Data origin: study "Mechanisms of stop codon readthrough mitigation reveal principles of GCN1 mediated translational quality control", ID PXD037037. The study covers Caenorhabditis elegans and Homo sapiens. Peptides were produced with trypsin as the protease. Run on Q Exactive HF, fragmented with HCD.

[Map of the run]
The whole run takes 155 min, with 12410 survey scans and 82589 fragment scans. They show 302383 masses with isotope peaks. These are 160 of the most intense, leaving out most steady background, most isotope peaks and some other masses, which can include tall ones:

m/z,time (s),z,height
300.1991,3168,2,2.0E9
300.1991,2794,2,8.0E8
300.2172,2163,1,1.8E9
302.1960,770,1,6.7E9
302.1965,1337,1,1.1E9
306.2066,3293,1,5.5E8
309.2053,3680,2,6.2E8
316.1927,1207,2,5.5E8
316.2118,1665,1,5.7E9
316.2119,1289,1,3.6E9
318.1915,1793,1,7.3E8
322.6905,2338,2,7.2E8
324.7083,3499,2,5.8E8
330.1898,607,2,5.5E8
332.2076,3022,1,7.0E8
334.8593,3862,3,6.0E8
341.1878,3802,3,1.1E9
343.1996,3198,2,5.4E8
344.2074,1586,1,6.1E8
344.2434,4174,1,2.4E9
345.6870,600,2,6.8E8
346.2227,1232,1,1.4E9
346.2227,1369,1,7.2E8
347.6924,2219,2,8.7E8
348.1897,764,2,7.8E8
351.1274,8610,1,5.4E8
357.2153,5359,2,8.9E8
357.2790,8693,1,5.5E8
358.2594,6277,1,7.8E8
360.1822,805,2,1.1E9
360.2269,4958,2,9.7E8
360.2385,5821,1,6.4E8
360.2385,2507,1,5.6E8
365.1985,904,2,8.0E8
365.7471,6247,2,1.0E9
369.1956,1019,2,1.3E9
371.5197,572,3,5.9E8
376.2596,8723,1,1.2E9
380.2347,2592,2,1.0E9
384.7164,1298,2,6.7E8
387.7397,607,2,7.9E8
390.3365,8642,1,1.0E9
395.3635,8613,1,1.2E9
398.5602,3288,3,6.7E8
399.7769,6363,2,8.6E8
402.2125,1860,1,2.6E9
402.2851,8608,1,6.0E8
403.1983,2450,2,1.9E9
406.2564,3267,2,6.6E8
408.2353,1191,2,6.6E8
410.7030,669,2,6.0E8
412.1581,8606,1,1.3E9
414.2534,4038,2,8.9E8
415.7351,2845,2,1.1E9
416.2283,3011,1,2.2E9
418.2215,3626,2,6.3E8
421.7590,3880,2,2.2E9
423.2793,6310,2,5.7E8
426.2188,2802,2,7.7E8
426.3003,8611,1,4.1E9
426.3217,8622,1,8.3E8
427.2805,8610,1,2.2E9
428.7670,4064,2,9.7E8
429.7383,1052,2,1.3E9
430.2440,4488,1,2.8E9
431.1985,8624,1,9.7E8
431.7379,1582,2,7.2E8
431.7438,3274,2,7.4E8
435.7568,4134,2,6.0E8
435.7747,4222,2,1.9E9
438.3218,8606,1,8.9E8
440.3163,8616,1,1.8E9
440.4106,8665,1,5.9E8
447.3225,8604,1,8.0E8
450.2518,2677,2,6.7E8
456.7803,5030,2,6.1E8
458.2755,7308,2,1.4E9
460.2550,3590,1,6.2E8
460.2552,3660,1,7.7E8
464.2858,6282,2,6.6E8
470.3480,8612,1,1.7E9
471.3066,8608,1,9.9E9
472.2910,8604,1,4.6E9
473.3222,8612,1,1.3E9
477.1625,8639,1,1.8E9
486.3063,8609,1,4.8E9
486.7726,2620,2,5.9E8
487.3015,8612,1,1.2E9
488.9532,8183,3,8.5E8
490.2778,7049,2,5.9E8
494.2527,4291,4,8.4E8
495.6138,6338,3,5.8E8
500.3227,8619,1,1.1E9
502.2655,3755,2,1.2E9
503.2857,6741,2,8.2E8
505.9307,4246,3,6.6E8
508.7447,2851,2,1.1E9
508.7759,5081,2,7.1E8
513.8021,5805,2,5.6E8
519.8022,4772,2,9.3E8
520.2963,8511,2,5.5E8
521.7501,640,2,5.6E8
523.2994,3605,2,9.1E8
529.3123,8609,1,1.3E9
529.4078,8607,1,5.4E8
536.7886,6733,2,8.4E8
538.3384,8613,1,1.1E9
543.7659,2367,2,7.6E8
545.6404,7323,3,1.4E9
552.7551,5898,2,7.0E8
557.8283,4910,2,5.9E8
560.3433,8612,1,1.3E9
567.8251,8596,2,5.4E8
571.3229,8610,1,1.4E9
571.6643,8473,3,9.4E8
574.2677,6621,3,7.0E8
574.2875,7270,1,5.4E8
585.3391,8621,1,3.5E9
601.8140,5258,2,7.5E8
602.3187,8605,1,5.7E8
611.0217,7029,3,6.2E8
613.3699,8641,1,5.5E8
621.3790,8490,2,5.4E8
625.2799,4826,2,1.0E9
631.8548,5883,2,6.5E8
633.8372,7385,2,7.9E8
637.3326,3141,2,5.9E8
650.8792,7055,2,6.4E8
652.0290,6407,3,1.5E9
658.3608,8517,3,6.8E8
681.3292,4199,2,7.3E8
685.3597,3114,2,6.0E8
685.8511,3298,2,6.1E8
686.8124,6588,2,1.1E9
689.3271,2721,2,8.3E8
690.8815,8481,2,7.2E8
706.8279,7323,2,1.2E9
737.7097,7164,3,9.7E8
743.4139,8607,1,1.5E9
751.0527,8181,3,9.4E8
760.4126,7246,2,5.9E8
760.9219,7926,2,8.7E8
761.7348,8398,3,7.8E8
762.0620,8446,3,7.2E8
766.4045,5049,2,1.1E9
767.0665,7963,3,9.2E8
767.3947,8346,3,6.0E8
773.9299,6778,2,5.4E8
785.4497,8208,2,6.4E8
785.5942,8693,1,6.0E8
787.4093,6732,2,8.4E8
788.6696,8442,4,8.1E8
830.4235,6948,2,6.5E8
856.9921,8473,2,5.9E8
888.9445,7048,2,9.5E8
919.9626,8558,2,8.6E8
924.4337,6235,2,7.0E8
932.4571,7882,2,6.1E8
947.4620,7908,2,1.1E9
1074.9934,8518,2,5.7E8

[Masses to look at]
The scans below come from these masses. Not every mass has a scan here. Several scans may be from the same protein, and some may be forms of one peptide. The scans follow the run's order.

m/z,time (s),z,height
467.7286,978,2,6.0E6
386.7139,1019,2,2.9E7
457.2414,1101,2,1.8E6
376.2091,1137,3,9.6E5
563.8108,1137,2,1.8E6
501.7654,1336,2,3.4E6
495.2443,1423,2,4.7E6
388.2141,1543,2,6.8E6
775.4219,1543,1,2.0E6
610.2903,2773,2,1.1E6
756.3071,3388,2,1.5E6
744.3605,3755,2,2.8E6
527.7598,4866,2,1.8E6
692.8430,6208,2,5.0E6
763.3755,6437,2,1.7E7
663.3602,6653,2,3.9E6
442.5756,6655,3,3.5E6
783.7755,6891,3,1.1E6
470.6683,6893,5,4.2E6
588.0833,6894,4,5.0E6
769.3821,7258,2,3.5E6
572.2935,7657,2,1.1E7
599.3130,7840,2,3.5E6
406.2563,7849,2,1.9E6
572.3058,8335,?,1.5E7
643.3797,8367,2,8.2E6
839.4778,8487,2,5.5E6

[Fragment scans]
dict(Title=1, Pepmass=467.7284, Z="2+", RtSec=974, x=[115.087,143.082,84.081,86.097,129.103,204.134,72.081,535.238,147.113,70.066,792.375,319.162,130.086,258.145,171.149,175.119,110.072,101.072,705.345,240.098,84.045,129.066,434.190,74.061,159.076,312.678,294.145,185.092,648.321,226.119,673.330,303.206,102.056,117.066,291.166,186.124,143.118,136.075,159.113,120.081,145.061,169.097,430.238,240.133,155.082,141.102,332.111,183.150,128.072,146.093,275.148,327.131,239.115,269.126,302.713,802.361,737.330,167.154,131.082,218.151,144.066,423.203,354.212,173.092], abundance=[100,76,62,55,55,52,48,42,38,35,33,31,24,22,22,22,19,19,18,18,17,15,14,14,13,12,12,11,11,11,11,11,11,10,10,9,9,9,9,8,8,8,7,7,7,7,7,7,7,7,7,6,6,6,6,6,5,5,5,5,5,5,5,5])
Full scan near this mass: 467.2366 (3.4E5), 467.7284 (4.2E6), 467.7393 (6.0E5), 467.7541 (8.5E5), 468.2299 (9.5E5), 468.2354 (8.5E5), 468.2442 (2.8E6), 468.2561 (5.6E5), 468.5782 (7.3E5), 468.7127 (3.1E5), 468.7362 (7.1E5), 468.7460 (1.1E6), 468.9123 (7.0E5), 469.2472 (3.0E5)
Assignment: AASGLTDDGK [99%]
Fragment matches: 147.113 is y1, 204.134 is y2, 319.162 is y3, 434.190 is y4, 535.238 is y5, 648.321 is y6, 705.345 is y7, 792.375 is y8, 143.082 is b2, 129.103 is y1-H2O, 130.086 is y1-NH3, 186.124 is y2-H2O, 423.203 is y9-H2O++, 269.126 is b4-H2O, 115.087 is a2, 117.066 is int SG-CO, 131.082 is int AS-CO, 145.061 is int SG, 159.076 is int AS, 240.133 is int SGL-H2O, 258.145 is int SGL, 332.111 is int TDD, 74.061 is Imm-T, 84.081 is Imm-K-NH3, 86.097 is Imm-L/I

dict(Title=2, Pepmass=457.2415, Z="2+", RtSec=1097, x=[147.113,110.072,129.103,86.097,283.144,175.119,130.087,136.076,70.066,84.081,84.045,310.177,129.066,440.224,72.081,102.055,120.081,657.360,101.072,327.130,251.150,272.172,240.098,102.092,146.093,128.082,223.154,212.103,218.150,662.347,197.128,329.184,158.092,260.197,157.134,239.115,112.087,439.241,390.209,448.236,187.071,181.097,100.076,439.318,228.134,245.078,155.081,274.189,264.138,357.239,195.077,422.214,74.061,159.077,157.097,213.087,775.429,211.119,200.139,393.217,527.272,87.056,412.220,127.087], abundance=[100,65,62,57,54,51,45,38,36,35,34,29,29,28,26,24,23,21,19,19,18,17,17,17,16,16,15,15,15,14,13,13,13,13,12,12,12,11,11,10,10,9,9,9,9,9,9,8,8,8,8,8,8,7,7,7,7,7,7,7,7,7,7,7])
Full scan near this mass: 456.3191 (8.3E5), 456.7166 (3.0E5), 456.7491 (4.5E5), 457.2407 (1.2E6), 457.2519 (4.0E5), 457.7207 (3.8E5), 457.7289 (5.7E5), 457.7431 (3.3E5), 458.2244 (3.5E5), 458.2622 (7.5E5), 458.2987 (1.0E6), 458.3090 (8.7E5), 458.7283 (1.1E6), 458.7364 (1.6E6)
Assignment: QQPDNLAK [95%]
Fragment matches: 147.113 is y1, 218.150 is y2, 657.360 is y6, 329.184 is y6++, 393.217 is y7++, 129.103 is y1-H2O, 130.087 is y1-NH3, 200.139 is y2-H2O, 239.115 is b2-H2O, 240.098 is b2-NH3, 101.072 is a1, 448.236 is precursor-H2O++, 327.130 is int PDN, 70.066 is Imm-P, 84.045 is Imm-Q-NH3, 84.081 is Imm-K-NH3, 86.097 is Imm-L/I, 87.056 is Imm-N

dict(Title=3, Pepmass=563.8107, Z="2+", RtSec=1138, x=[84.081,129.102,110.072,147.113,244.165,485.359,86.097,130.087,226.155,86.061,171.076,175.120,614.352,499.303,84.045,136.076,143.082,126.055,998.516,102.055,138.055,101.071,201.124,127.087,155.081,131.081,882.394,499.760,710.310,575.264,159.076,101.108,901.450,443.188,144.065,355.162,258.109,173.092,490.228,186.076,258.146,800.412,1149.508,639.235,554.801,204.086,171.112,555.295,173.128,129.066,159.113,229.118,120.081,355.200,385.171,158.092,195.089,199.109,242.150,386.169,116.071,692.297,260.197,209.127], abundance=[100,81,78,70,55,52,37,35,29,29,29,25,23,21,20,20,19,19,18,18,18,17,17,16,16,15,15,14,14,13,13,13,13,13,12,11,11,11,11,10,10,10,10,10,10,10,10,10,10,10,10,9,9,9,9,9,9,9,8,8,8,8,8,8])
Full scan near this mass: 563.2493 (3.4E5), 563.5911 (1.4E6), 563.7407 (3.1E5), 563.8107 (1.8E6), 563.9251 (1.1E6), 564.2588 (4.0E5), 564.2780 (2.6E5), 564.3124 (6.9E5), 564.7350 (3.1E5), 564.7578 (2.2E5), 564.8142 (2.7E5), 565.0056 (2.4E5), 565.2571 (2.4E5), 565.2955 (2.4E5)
Assignment: KPTGEPEQIK [99%]
Fragment matches: 147.113 is y1, 260.197 is y2, 614.352 is y5, 800.412 is y7, 998.516 is y9, 499.760 is y9++, 226.155 is b2, 129.102 is y1-H2O, 130.087 is y1-NH3, 209.127 is b2-NH3, 101.108 is a1, 554.801 is precursor-H2O++, 555.295 is precursor-NH3++, 355.162 is int PEQ, 385.171 is int PTGE, 84.045 is Imm-E-H2O, 84.081 is Imm-K-NH3, 86.097 is Imm-L/I, 101.071 is Imm-Q, 102.055 is Imm-E

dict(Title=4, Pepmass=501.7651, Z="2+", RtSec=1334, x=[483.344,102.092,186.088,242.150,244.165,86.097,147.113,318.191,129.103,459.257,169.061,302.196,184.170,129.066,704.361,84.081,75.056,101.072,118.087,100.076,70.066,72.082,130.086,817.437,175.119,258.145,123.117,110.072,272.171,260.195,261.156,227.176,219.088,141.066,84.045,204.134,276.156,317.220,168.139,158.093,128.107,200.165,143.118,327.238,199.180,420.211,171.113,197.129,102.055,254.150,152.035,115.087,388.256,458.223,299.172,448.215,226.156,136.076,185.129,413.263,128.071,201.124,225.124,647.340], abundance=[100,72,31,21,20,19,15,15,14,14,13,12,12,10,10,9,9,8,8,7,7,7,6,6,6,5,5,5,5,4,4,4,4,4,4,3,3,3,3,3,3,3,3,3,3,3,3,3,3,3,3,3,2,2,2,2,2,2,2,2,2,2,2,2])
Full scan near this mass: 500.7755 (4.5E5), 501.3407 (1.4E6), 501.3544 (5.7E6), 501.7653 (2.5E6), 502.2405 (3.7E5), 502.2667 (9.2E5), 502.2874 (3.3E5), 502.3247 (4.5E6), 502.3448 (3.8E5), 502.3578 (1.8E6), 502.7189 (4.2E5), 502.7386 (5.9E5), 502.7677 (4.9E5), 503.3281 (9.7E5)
Assignment: GQLGSTPTGGK [99%]
Fragment matches: 147.113 is y1, 204.134 is y2, 261.156 is y3, 459.257 is y5, 647.340 is y7, 704.361 is y8, 817.437 is y9, 186.088 is b2, 299.172 is b3, 129.103 is y1-H2O, 130.086 is y1-NH3, 169.061 is b2-NH3, 158.093 is a2, 258.145 is int LGS, 70.066 is Imm-P, 84.045 is Imm-Q-NH3, 84.081 is Imm-K-NH3, 86.097 is Imm-L/I, 101.072 is Imm-Q

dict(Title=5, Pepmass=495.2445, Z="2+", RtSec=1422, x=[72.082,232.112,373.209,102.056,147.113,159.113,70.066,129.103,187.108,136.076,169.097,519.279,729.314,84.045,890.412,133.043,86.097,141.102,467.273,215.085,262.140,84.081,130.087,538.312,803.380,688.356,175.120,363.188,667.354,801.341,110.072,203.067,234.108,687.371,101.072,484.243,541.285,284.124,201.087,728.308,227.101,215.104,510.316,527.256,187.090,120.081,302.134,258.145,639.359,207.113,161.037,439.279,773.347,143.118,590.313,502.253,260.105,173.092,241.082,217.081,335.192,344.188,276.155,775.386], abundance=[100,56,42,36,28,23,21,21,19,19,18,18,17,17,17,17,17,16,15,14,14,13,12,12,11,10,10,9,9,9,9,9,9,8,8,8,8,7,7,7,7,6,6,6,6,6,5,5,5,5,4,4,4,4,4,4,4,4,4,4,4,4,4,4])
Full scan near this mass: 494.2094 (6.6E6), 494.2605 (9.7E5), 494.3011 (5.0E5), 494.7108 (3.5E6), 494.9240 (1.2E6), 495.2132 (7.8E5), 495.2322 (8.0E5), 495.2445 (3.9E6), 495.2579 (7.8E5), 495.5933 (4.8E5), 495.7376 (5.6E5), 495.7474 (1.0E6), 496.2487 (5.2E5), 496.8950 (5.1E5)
Assignment: VSDSVEPEK [99%]
Fragment matches: 147.113 is y1, 276.155 is y2, 373.209 is y3, 502.253 is y4, 688.356 is y6, 803.380 is y7, 890.412 is y8, 187.108 is b2, 302.134 is b3, 129.103 is y1-H2O, 130.087 is y1-NH3, 258.145 is y2-H2O, 484.243 is y4-H2O, 169.097 is b2-H2O, 284.124 is b3-H2O, 159.113 is a2, 203.067 is int SD, 227.101 is int EP, 70.066 is Imm-P, 72.082 is Imm-V, 84.045 is Imm-E-H2O, 84.081 is Imm-K-NH3, 102.056 is Imm-E
Probably co-isolated: RAPAAAEEPAPSTSK (3+), giving 335.192 is y3, 467.273 is b5, 519.279 is y5, 538.312 is b6, 590.313 is y6, 667.354 is b7, 687.371 is y7

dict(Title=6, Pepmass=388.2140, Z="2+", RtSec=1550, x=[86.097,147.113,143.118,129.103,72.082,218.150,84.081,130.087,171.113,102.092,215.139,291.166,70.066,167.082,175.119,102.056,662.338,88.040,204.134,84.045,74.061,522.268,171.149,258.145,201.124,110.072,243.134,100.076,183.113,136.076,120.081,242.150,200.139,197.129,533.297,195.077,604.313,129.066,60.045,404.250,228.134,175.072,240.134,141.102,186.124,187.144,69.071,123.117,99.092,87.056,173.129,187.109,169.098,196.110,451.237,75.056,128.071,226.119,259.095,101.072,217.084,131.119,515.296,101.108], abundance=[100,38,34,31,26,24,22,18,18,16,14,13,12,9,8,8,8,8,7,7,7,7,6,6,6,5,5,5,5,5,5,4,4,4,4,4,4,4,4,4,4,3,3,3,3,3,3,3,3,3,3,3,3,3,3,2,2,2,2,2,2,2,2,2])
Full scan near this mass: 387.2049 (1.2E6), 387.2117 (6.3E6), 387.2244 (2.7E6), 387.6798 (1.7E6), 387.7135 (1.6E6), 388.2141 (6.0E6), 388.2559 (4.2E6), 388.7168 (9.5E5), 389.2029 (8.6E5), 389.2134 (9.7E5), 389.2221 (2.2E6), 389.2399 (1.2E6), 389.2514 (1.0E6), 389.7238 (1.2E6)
Assignment: IEELSGK [95%]
Fragment matches: 147.113 is y1, 204.134 is y2, 291.166 is y3, 404.250 is y4, 533.297 is y5, 662.338 is y6, 243.134 is b2, 129.103 is y1-H2O, 130.087 is y1-NH3, 186.124 is y2-H2O, 187.109 is y2-NH3, 258.145 is y5-H2O++, 215.139 is a2, 60.045 is Imm-S, 84.045 is Imm-E-H2O, 84.081 is Imm-K-NH3, 86.097 is Imm-L/I, 101.108 is Imm-K, 102.056 is Imm-E

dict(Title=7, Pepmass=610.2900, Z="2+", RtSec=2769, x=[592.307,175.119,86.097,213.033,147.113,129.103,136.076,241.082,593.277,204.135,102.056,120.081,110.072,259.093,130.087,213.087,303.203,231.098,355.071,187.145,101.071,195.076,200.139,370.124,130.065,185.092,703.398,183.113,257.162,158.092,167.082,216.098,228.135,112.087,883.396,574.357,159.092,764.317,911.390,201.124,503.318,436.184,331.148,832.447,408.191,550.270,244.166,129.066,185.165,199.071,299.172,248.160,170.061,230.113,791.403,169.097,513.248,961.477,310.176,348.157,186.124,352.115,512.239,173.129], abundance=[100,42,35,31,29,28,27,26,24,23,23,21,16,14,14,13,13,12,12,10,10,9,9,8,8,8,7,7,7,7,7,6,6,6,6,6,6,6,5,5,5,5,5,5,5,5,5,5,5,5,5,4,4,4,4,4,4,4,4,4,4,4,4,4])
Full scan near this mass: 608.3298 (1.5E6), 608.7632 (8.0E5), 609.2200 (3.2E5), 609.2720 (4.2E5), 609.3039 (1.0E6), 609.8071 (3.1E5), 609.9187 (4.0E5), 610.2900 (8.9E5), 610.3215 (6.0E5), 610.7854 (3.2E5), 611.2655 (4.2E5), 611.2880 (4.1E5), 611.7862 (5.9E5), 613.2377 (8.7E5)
Assignment: EEEEEASLVGK [99%]
Fragment matches: 147.113 is y1, 204.135 is y2, 303.203 is y3, 503.318 is y5, 574.357 is y6, 703.398 is y7, 832.447 is y8, 961.477 is y9, 259.093 is b2, 129.103 is y1-H2O, 130.087 is y1-NH3, 186.124 is y2-H2O, 241.082 is b2-H2O, 370.124 is b3-H2O, 102.056 is a1, 231.098 is a2, 86.097 is Imm-L/I

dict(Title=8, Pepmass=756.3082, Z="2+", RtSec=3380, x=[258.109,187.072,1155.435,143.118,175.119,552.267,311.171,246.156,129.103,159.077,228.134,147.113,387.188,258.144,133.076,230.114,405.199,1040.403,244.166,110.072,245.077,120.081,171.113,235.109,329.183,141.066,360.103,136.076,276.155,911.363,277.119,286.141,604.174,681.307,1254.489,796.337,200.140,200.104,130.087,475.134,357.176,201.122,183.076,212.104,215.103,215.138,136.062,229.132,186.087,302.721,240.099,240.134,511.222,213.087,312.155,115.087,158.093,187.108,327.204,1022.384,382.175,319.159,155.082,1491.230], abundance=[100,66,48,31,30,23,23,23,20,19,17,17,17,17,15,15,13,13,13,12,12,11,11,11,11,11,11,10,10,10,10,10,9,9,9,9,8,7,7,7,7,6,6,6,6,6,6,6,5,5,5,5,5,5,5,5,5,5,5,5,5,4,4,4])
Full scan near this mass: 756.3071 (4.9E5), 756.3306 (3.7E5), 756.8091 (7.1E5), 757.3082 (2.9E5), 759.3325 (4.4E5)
Assignment: ADAVDEDDEFEEK [99%]
Fragment matches: 147.113 is y1, 276.155 is y2, 405.199 is y3, 552.267 is y4, 681.307 is y5, 796.337 is y6, 911.363 is y7, 1040.403 is y8, 1155.435 is y9, 1254.489 is y10, 187.072 is b2, 258.109 is b3, 357.176 is b4, 129.103 is y1-H2O, 130.087 is y1-NH3, 258.144 is y2-H2O, 387.188 is y3-H2O, 1022.384 is y8-H2O, 240.099 is b3-H2O, 159.077 is a2, 230.114 is a3, 329.183 is a4, 143.118 is int AV-CO, 171.113 is int AV, 187.108 is int VD-CO, 215.103 is int VD, 245.077 is int DE, 277.119 is int EF, 286.141 is int DAV, 360.103 is int DED, 475.134 is int DEDD, 120.081 is Imm-F

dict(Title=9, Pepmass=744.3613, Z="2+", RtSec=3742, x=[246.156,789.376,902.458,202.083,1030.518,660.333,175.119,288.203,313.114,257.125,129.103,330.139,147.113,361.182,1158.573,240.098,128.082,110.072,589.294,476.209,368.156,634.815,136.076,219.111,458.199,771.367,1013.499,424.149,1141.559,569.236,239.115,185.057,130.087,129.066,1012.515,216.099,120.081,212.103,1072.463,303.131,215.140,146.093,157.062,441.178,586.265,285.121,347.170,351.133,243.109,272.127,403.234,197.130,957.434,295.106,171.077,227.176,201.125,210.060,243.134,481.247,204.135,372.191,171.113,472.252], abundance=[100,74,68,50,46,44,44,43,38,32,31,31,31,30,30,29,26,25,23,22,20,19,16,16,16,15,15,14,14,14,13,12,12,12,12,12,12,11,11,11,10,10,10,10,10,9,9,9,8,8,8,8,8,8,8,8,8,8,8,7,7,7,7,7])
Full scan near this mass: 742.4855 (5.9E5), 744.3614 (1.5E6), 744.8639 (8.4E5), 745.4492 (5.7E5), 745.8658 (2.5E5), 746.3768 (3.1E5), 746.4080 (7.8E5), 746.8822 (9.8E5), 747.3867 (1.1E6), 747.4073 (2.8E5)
Assignment: SNQQQIEALDDAR [99%]
Fragment matches: 175.119 is y1, 246.156 is y2, 361.182 is y3, 476.209 is y4, 589.294 is y5, 660.333 is y6, 789.376 is y7, 902.458 is y8, 1030.518 is y9, 1158.573 is y10, 202.083 is b2, 330.139 is b3, 458.199 is b4, 586.265 is b5, 1012.515 is b9, 771.367 is y7-H2O, 1013.499 is y9-NH3, 1141.559 is y10-NH3, 634.815 is y11-H2O++, 185.057 is b2-NH3, 313.114 is b3-NH3, 441.178 is b4-NH3, 569.236 is b5-NH3, 215.140 is int IE-CO, 243.109 is int NQ, 243.134 is int IE, 257.125 is int QQ

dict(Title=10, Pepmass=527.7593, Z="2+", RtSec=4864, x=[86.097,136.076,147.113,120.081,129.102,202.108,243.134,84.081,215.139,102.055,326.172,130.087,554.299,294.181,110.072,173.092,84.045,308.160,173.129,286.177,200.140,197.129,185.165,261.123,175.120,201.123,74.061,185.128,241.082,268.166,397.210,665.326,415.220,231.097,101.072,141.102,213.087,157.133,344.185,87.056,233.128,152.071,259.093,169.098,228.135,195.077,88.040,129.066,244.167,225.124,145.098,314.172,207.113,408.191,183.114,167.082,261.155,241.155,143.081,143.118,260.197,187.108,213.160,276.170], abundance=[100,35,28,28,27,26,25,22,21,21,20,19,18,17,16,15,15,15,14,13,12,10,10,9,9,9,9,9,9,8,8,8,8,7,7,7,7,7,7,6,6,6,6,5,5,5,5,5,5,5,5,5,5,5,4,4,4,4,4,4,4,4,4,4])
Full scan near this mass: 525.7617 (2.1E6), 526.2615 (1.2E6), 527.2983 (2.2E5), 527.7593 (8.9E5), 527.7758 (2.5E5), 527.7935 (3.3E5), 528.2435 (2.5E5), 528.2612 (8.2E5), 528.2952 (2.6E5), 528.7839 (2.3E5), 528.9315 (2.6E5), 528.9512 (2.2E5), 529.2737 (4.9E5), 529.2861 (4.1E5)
Assignment: EEIEPYFK [95%]
Fragment matches: 147.113 is y1, 294.181 is y2, 554.299 is y4, 259.093 is b2, 129.102 is y1-H2O, 130.087 is y1-NH3, 276.170 is y2-H2O, 665.326 is y5-H2O, 241.082 is b2-H2O, 102.055 is a1, 231.097 is a2, 344.185 is a3, 408.191 is int PYF, 84.045 is Imm-E-H2O, 84.081 is Imm-K-NH3, 86.097 is Imm-L/I, 120.081 is Imm-F, 136.076 is Imm-Y

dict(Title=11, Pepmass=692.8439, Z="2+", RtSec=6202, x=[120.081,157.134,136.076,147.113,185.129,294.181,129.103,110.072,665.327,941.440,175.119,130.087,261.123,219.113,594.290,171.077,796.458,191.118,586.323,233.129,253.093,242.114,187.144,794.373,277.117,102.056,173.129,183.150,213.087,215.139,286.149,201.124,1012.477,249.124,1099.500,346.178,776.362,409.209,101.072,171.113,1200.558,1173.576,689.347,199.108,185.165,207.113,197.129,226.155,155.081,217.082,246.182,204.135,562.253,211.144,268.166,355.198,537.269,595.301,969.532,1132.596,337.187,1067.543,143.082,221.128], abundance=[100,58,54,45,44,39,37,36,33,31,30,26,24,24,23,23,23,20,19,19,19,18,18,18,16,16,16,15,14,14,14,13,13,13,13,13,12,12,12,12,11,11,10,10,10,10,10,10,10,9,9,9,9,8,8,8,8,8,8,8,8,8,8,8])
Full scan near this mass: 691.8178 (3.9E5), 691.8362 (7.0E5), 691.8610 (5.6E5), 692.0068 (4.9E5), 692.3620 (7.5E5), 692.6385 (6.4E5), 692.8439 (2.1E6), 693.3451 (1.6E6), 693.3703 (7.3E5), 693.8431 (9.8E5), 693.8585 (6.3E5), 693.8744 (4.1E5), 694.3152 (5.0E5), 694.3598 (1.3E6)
Assignment: ALTSAFEAGGADFK [99%]
Fragment matches: 147.113 is y1, 294.181 is y2, 409.209 is y3, 537.269 is y5, 594.290 is y6, 665.327 is y7, 794.373 is y8, 941.440 is y9, 1012.477 is y10, 1099.500 is y11, 1200.558 is y12, 185.129 is b2, 129.103 is y1-H2O, 130.087 is y1-NH3, 776.362 is y8-H2O, 268.166 is b3-H2O, 355.198 is b4-H2O, 157.134 is a2, 187.144 is int LT-CO, 191.118 is int AF-CO, 197.129 is int LT-H2O, 215.139 is int LT, 219.113 is int AF, 249.124 is int FE-CO, 277.117 is int FE, 102.056 is Imm-E, 120.081 is Imm-F

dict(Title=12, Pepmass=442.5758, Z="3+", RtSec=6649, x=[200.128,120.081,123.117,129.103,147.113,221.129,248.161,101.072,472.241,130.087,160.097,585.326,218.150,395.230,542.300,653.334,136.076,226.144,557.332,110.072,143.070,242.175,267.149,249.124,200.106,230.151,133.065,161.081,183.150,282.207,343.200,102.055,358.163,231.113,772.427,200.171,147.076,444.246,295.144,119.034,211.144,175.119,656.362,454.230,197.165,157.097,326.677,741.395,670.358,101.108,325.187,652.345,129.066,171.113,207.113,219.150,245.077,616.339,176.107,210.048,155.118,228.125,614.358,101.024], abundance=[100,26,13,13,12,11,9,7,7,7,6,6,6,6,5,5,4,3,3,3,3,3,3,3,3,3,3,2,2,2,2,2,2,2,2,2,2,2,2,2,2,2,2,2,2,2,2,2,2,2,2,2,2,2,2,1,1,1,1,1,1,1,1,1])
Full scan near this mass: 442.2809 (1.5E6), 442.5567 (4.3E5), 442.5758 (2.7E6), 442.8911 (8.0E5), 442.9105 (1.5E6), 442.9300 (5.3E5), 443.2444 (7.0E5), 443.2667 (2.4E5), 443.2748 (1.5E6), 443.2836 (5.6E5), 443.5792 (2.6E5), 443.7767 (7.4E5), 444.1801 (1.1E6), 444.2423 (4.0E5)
Assignment: KVDELAQFFTK [99%]
Fragment matches: 147.113 is y1, 248.161 is y2, 395.230 is y3, 542.300 is y4, 670.358 is y5, 741.395 is y6, 343.200 is b3, 472.241 is b4, 585.326 is b5, 656.362 is b6, 129.103 is y1-H2O, 130.087 is y1-NH3, 230.151 is y2-H2O, 652.345 is y5-H2O, 653.334 is y5-NH3, 326.677 is y5-H2O++, 211.144 is b2-NH3, 325.187 is b3-H2O, 454.230 is b4-H2O, 101.108 is a1, 444.246 is a4, 557.332 is a5, 358.163 is int DEL, 101.072 is Imm-Q, 102.055 is Imm-E, 120.081 is Imm-F

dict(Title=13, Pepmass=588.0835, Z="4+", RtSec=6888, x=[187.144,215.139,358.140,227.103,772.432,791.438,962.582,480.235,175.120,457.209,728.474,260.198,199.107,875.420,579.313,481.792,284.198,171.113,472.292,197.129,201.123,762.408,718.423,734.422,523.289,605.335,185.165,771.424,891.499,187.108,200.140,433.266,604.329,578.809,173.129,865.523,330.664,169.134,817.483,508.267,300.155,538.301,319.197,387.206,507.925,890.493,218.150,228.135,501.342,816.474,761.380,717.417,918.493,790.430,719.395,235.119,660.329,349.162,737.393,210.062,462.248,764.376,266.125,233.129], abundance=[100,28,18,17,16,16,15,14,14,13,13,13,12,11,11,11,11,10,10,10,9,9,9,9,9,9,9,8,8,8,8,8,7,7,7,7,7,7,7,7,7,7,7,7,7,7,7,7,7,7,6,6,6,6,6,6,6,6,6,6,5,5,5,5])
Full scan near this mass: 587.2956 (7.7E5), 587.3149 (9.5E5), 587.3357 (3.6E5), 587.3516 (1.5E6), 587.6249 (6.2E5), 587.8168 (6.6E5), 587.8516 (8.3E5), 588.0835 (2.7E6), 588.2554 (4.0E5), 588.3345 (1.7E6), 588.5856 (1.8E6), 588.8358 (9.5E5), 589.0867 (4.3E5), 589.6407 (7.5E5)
Assignment: TIAGHGTVHLGEITPHNILQLK [90%]
Fragment matches: 260.198 is y2, 501.342 is y4, 728.474 is y6, 865.523 is y7, 433.266 is y7++, 962.582 is y8, 481.792 is y8++, 538.301 is y14+++, 215.139 is b2, 737.393 is b8, 197.129 is b2-H2O, 462.248 is b5-H2O, 719.395 is b8-H2O, 187.144 is a2, 266.125 is int AGH, 300.155 is int LGE, 349.162 is int PHN

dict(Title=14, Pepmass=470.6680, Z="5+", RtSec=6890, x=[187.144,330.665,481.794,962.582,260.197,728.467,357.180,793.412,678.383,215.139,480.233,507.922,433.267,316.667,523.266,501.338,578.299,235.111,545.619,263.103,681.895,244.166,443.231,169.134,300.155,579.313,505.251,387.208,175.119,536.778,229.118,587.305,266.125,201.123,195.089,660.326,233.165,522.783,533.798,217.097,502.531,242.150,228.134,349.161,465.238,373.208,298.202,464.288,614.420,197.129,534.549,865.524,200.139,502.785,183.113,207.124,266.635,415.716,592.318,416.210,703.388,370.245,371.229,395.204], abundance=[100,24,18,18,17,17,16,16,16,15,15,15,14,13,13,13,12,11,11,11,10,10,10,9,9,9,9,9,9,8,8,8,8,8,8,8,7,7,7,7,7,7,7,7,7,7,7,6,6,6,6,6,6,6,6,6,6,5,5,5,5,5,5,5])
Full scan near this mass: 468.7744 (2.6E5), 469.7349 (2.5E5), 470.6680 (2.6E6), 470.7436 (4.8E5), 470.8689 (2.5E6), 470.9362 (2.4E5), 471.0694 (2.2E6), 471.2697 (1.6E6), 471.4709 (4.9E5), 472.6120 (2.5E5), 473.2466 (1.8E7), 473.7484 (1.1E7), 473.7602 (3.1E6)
The same neutral mass as scan 13, in a different charge state and at about the same time. The peaks in common include scan 13's b2, y2, y4, y6, y7, y7++, y8 and y8++.
Assignment: TIAGHGTVHLGEITPHNILQLK [90%]
Fragment matches: 260.197 is y2, 501.338 is y4, 614.420 is y5, 728.467 is y6, 865.524 is y7, 433.267 is y7++, 962.582 is y8, 481.794 is y8++, 681.895 is y12++, 215.139 is b2, 522.783 is b11++, 587.305 is b12++, 370.245 is y3-H2O, 371.229 is y3-NH3, 197.129 is b2-H2O, 578.299 is b12-H2O++, 187.144 is a2, 242.150 is int IAG, 266.125 is int AGH, 300.155 is int LGE, 349.161 is int PHN, 395.204 is int HGTV, 703.388 is int PHNILQ

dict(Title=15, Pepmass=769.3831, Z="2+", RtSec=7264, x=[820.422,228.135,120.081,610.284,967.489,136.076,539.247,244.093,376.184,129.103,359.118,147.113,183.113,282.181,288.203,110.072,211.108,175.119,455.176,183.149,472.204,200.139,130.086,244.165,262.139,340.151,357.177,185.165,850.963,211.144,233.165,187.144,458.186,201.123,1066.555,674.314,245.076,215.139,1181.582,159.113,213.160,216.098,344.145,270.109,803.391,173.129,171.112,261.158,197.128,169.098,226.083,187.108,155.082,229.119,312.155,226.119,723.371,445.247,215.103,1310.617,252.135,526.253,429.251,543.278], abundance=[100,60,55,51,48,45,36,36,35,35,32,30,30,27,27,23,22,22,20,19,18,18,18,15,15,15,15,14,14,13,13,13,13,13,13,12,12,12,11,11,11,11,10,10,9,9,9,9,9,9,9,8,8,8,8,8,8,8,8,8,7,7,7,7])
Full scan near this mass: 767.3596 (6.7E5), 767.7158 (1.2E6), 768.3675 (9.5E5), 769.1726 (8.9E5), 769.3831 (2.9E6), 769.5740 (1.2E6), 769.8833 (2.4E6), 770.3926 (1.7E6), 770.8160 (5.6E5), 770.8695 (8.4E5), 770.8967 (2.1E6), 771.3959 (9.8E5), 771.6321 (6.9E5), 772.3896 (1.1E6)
Assignment: LNEDVFPIAYNDK [99%]
Fragment matches: 147.113 is y1, 262.139 is y2, 376.184 is y3, 539.247 is y4, 610.284 is y5, 723.371 is y6, 820.422 is y7, 967.489 is y8, 1066.555 is y9, 1181.582 is y10, 1310.617 is y11, 228.135 is b2, 357.177 is b3, 472.204 is b4, 129.103 is y1-H2O, 130.086 is y1-NH3, 803.391 is y7-NH3, 211.108 is b2-NH3, 340.151 is b3-NH3, 455.176 is b4-NH3, 200.139 is a2, 183.149 is int PI-CO, 187.108 is int DV-CO, 211.144 is int PI, 215.103 is int DV, 216.098 is int NE-CO, 226.083 is int NE-H2O, 244.093 is int NE, 245.076 is int ED, 282.181 is int PIA, 344.145 is int EDV, 359.118 is int NED, 429.251 is int FPIA, 445.247 is int PIAY, 458.186 is int NEDV, 674.314 is int PIAYND, 120.081 is Imm-F, 136.076 is Imm-Y

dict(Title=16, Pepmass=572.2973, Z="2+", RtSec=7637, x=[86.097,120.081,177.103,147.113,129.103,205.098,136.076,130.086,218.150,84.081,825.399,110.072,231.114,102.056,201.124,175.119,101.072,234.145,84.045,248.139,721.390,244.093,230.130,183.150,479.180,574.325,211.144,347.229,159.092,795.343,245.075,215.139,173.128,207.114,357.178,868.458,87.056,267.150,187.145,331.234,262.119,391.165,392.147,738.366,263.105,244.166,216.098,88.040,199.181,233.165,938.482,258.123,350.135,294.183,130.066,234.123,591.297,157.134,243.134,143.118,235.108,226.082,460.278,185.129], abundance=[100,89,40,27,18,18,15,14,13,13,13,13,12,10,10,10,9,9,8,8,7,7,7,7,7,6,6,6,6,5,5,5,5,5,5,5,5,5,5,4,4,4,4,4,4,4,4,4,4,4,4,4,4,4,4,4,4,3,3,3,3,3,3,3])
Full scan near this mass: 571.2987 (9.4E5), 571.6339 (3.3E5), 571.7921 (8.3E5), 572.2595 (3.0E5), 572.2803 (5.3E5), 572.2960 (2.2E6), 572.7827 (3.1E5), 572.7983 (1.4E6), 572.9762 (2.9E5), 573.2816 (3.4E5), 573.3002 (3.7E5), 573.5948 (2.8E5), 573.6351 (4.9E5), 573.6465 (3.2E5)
Assignment: QFFFNELAK [99%]
Fragment matches: 147.113 is y1, 218.150 is y2, 331.234 is y3, 460.278 is y4, 574.325 is y5, 721.390 is y6, 868.458 is y7, 129.103 is y1-H2O, 130.086 is y1-NH3, 201.124 is y2-NH3, 258.123 is b2-H2O, 795.343 is b6-H2O, 101.072 is a1, 248.139 is a2, 157.134 is int LA-CO, 185.129 is int LA, 215.139 is int EL-CO, 216.098 is int NE-CO, 226.082 is int NE-H2O, 234.123 is int FN-CO, 243.134 is int EL, 244.093 is int NE, 262.119 is int FN, 357.178 is int NEL, 391.165 is int FNE, 84.045 is Imm-E-H2O, 84.081 is Imm-K-NH3, 86.097 is Imm-L/I, 87.056 is Imm-N, 102.056 is Imm-E, 120.081 is Imm-F
Probably co-isolated: GFLSFDEISK (2+), giving 205.098 is b2, 234.145 is y2, 347.229 is y3, 591.297 is y5, 738.366 is y6, 825.399 is y7, 938.482 is y8

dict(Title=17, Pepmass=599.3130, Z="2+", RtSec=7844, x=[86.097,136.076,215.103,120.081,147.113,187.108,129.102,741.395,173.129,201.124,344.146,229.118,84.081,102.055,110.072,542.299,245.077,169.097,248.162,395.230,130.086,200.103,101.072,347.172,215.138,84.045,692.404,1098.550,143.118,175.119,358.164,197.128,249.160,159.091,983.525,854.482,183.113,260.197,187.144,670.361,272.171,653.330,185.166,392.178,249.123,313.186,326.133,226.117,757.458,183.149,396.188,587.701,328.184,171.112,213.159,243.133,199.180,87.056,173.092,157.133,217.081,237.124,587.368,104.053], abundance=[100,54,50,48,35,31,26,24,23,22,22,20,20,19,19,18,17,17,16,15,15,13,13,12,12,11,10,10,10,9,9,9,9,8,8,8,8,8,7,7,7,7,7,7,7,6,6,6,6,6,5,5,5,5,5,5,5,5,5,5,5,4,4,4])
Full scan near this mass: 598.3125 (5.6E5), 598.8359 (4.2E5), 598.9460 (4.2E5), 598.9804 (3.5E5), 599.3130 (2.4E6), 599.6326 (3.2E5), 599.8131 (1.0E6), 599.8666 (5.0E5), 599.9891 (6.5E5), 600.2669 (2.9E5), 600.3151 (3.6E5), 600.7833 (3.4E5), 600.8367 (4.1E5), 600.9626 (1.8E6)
Compared with scan 12, the neutral mass is about 128.09 Da lighter. Recurring here: that scan's y1, y2, y3, y4, y5 and y6. Shifted by that mass: that scan's b3 to 215.103 (b2 here), b4 to 344.146 (b3 here).
Assignment: VDELAQFFTK [99%]
Fragment matches: 147.113 is y1, 248.162 is y2, 395.230 is y3, 542.299 is y4, 670.361 is y5, 741.395 is y6, 854.482 is y7, 983.525 is y8, 1098.550 is y9, 215.103 is b2, 344.146 is b3, 129.102 is y1-H2O, 130.086 is y1-NH3, 653.330 is y5-NH3, 326.133 is b3-H2O, 187.108 is a2, 200.103 is int AQ, 215.138 is int EL-CO, 217.081 is int DE-CO, 243.133 is int EL, 245.077 is int DE, 249.123 is int FT, 313.186 is int LAQ, 347.172 is int AQF, 358.164 is int DEL, 84.045 is Imm-E-H2O, 84.081 is Imm-K-NH3, 86.097 is Imm-L/I, 101.072 is Imm-Q, 102.055 is Imm-E, 120.081 is Imm-F

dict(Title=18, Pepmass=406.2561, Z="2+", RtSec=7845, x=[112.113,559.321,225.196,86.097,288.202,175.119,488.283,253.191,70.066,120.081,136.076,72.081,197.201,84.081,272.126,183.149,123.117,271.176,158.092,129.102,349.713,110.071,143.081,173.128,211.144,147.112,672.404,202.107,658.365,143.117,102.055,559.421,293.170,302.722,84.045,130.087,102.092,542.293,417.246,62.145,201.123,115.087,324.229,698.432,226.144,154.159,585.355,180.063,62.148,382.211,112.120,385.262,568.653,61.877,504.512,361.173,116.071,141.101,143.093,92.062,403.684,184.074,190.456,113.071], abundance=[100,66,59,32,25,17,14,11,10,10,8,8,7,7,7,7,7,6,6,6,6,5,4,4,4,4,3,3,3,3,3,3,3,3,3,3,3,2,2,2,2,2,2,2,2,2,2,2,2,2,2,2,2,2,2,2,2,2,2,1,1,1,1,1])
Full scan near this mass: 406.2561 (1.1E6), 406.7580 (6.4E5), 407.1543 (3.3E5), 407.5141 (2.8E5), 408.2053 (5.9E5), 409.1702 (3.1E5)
Assignment: LPLEALR [35%]; IPLEALR [35%]; other [30%]
Fragment matches (first sequence): 175.119 is y1, 288.202 is y2, 488.283 is y4, 349.713 is y6++, 211.144 is b2, 324.229 is b3, 158.092 is y1-NH3, 271.176 is y2-NH3, 183.149 is a2, 70.066 is Imm-P, 84.045 is Imm-E-H2O, 86.097 is Imm-L/I, 102.055 is Imm-E

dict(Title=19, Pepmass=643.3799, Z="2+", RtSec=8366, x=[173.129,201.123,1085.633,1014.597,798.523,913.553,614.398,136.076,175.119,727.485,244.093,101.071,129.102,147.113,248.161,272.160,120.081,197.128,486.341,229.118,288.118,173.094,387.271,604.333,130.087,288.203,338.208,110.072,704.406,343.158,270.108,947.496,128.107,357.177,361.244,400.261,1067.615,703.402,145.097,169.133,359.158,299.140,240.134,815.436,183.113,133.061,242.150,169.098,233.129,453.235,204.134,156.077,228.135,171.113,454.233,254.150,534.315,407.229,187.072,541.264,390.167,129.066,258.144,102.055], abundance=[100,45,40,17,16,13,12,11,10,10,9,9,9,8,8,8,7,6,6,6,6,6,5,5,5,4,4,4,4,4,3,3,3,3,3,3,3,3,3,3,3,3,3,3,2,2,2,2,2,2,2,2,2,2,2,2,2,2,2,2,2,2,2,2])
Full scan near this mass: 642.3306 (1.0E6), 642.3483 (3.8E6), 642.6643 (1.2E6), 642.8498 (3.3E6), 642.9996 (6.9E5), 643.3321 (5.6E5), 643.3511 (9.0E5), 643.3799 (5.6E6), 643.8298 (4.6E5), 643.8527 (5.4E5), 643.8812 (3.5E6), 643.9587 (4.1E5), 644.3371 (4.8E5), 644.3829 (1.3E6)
Assignment: TVATDALQVVLR [99%]
Fragment matches: 175.119 is y1, 288.203 is y2, 387.271 is y3, 486.341 is y4, 614.398 is y5, 727.485 is y6, 798.523 is y7, 913.553 is y8, 1014.597 is y9, 1085.633 is y10, 201.123 is b2, 272.160 is b3, 1067.615 is y10-H2O, 534.315 is y10-H2O++, 183.113 is b2-H2O, 254.150 is b3-H2O, 541.264 is b6-H2O, 173.129 is a2, 145.097 is int AT-CO, 171.113 is int VA, 173.094 is int AT, 187.072 is int DA, 228.135 is int QV, 242.150 is int LQ, 270.108 is int ATD-H2O, 288.118 is int ATD, 359.158 is int ATDA, 101.071 is Imm-Q

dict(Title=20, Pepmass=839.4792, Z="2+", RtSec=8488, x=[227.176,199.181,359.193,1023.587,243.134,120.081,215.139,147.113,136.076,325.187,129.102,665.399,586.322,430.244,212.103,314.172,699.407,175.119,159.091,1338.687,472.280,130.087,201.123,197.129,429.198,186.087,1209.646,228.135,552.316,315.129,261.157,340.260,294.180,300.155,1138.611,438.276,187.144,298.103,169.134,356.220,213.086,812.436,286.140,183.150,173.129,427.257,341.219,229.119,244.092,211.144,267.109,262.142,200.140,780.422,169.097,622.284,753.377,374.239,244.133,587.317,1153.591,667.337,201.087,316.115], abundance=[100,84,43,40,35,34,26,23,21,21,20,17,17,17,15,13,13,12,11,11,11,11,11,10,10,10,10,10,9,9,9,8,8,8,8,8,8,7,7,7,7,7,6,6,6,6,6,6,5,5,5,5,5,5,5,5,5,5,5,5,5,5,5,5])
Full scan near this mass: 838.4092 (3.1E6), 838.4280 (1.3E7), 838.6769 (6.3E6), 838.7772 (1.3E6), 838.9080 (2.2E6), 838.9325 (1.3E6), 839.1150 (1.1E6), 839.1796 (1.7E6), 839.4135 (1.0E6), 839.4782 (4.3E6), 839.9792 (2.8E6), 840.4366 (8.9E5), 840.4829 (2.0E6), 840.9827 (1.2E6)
Assignment: LLIEADPNIINLPDK [99%]
Fragment matches: 147.113 is y1, 262.142 is y2, 359.193 is y3, 472.280 is y4, 586.322 is y5, 699.407 is y6, 1023.587 is y9, 1138.611 is y10, 1209.646 is y11, 1338.687 is y12, 227.176 is b2, 340.260 is b3, 129.102 is y1-H2O, 130.087 is y1-NH3, 244.133 is y2-H2O, 199.181 is a2, 183.150 is int LP-CO, 200.140 is int NI-CO, 201.087 is int EA, 211.144 is int LP, 212.103 is int PN, 213.086 is int DP, 215.139 is int IE-CO, 228.135 is int NI, 243.134 is int IE, 298.103 is int EAD-H2O, 314.172 is int IEA, 316.115 is int EAD, 325.187 is int PNI, 341.219 is int NII, 356.220 is int LIE, 427.257 is int LIEA, 429.198 is int IEAD, 552.316 is int PNIIN, 665.399 is int PNIINL

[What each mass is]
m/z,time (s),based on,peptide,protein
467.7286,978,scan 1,AASGLTDDGK,lig-1
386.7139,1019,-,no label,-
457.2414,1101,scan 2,QQPDNLAK,men-1
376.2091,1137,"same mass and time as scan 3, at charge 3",KPTGEPEQIK,ddx-10
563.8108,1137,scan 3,KPTGEPEQIK,ddx-10
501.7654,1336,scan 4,GQLGSTPTGGK,ecps-1
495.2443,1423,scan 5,VSDSVEPEK,N-terminal methionine N(alpha)-acetyltransferase NatE (Q20220)
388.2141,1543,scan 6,IEELSGK,lig-1
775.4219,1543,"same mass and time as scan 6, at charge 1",IEELSGK,lig-1
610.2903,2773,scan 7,EEEEEASLVGK,ddx-10
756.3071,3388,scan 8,ADAVDEDDEFEEK,lig-1
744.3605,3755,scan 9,SNQQQIEALDDAR,ecps-1
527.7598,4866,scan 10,EEIEPYFK,ecps-1
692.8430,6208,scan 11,ALTSAFEAGGADFK,ecps-1
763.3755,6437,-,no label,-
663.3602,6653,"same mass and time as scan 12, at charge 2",KVDELAQFFTK,lig-1
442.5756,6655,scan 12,KVDELAQFFTK,lig-1
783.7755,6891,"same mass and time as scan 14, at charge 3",TIAGHGTVHLGEITPHNILQLK,N-terminal methionine N(alpha)-acetyltransferase NatE (Q20220)
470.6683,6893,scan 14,TIAGHGTVHLGEITPHNILQLK,N-terminal methionine N(alpha)-acetyltransferase NatE (Q20220)
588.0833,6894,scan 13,TIAGHGTVHLGEITPHNILQLK,N-terminal methionine N(alpha)-acetyltransferase NatE (Q20220)
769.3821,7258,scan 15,LNEDVFPIAYNDK,N-terminal methionine N(alpha)-acetyltransferase NatE (Q20220)
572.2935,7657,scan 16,QFFFNELAK,ecps-1
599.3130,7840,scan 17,VDELAQFFTK,lig-1
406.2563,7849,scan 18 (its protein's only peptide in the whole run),LPLEALR (only a guess),"RYR1 (or a close relative), if the peptide is right (rests on one peptide)"
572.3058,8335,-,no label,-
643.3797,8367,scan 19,TVATDALQVVLR,ecps-1
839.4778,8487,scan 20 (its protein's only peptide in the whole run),LLIEADPNIINLPDK,26S proteasome non-ATPase regulatory subunit 10 (C0Z1Y9) (rests on one peptide)

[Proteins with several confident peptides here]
- Scans 1, 6, 8, 12 and 17: 5 peptides of DNA ligase 1 (lig-1, Q27474). These scans cover residues 31-37, 39-49, 576-585 and 630-642 of its 773 residues.
- Scans 3 and 7: 2 peptides of ATP-dependent RNA helicase (ddx-10, Q9N478). These scans cover residues 539-549 and 564-573 of its 732 residues.
- Scans 4, 9, 10, 11, 16 and 19: 6 peptides of Proteasome component Ecm29 N-terminal domain-containing protein (ecps-1, Q18983). These scans cover residues 1025-1035, 1087-1094, 1294-1306, 1571-1584, 1716-1724 and 1758-1769 of its 1810 residues.
- Scans 5, 13, 14 and 15: 3 peptides of N-terminal methionine N(alpha)-acetyltransferase NatE (CELE_F40F4.7, Q20220). These scans cover residues 58-66, 89-110 and 112-124 of its 245 residues.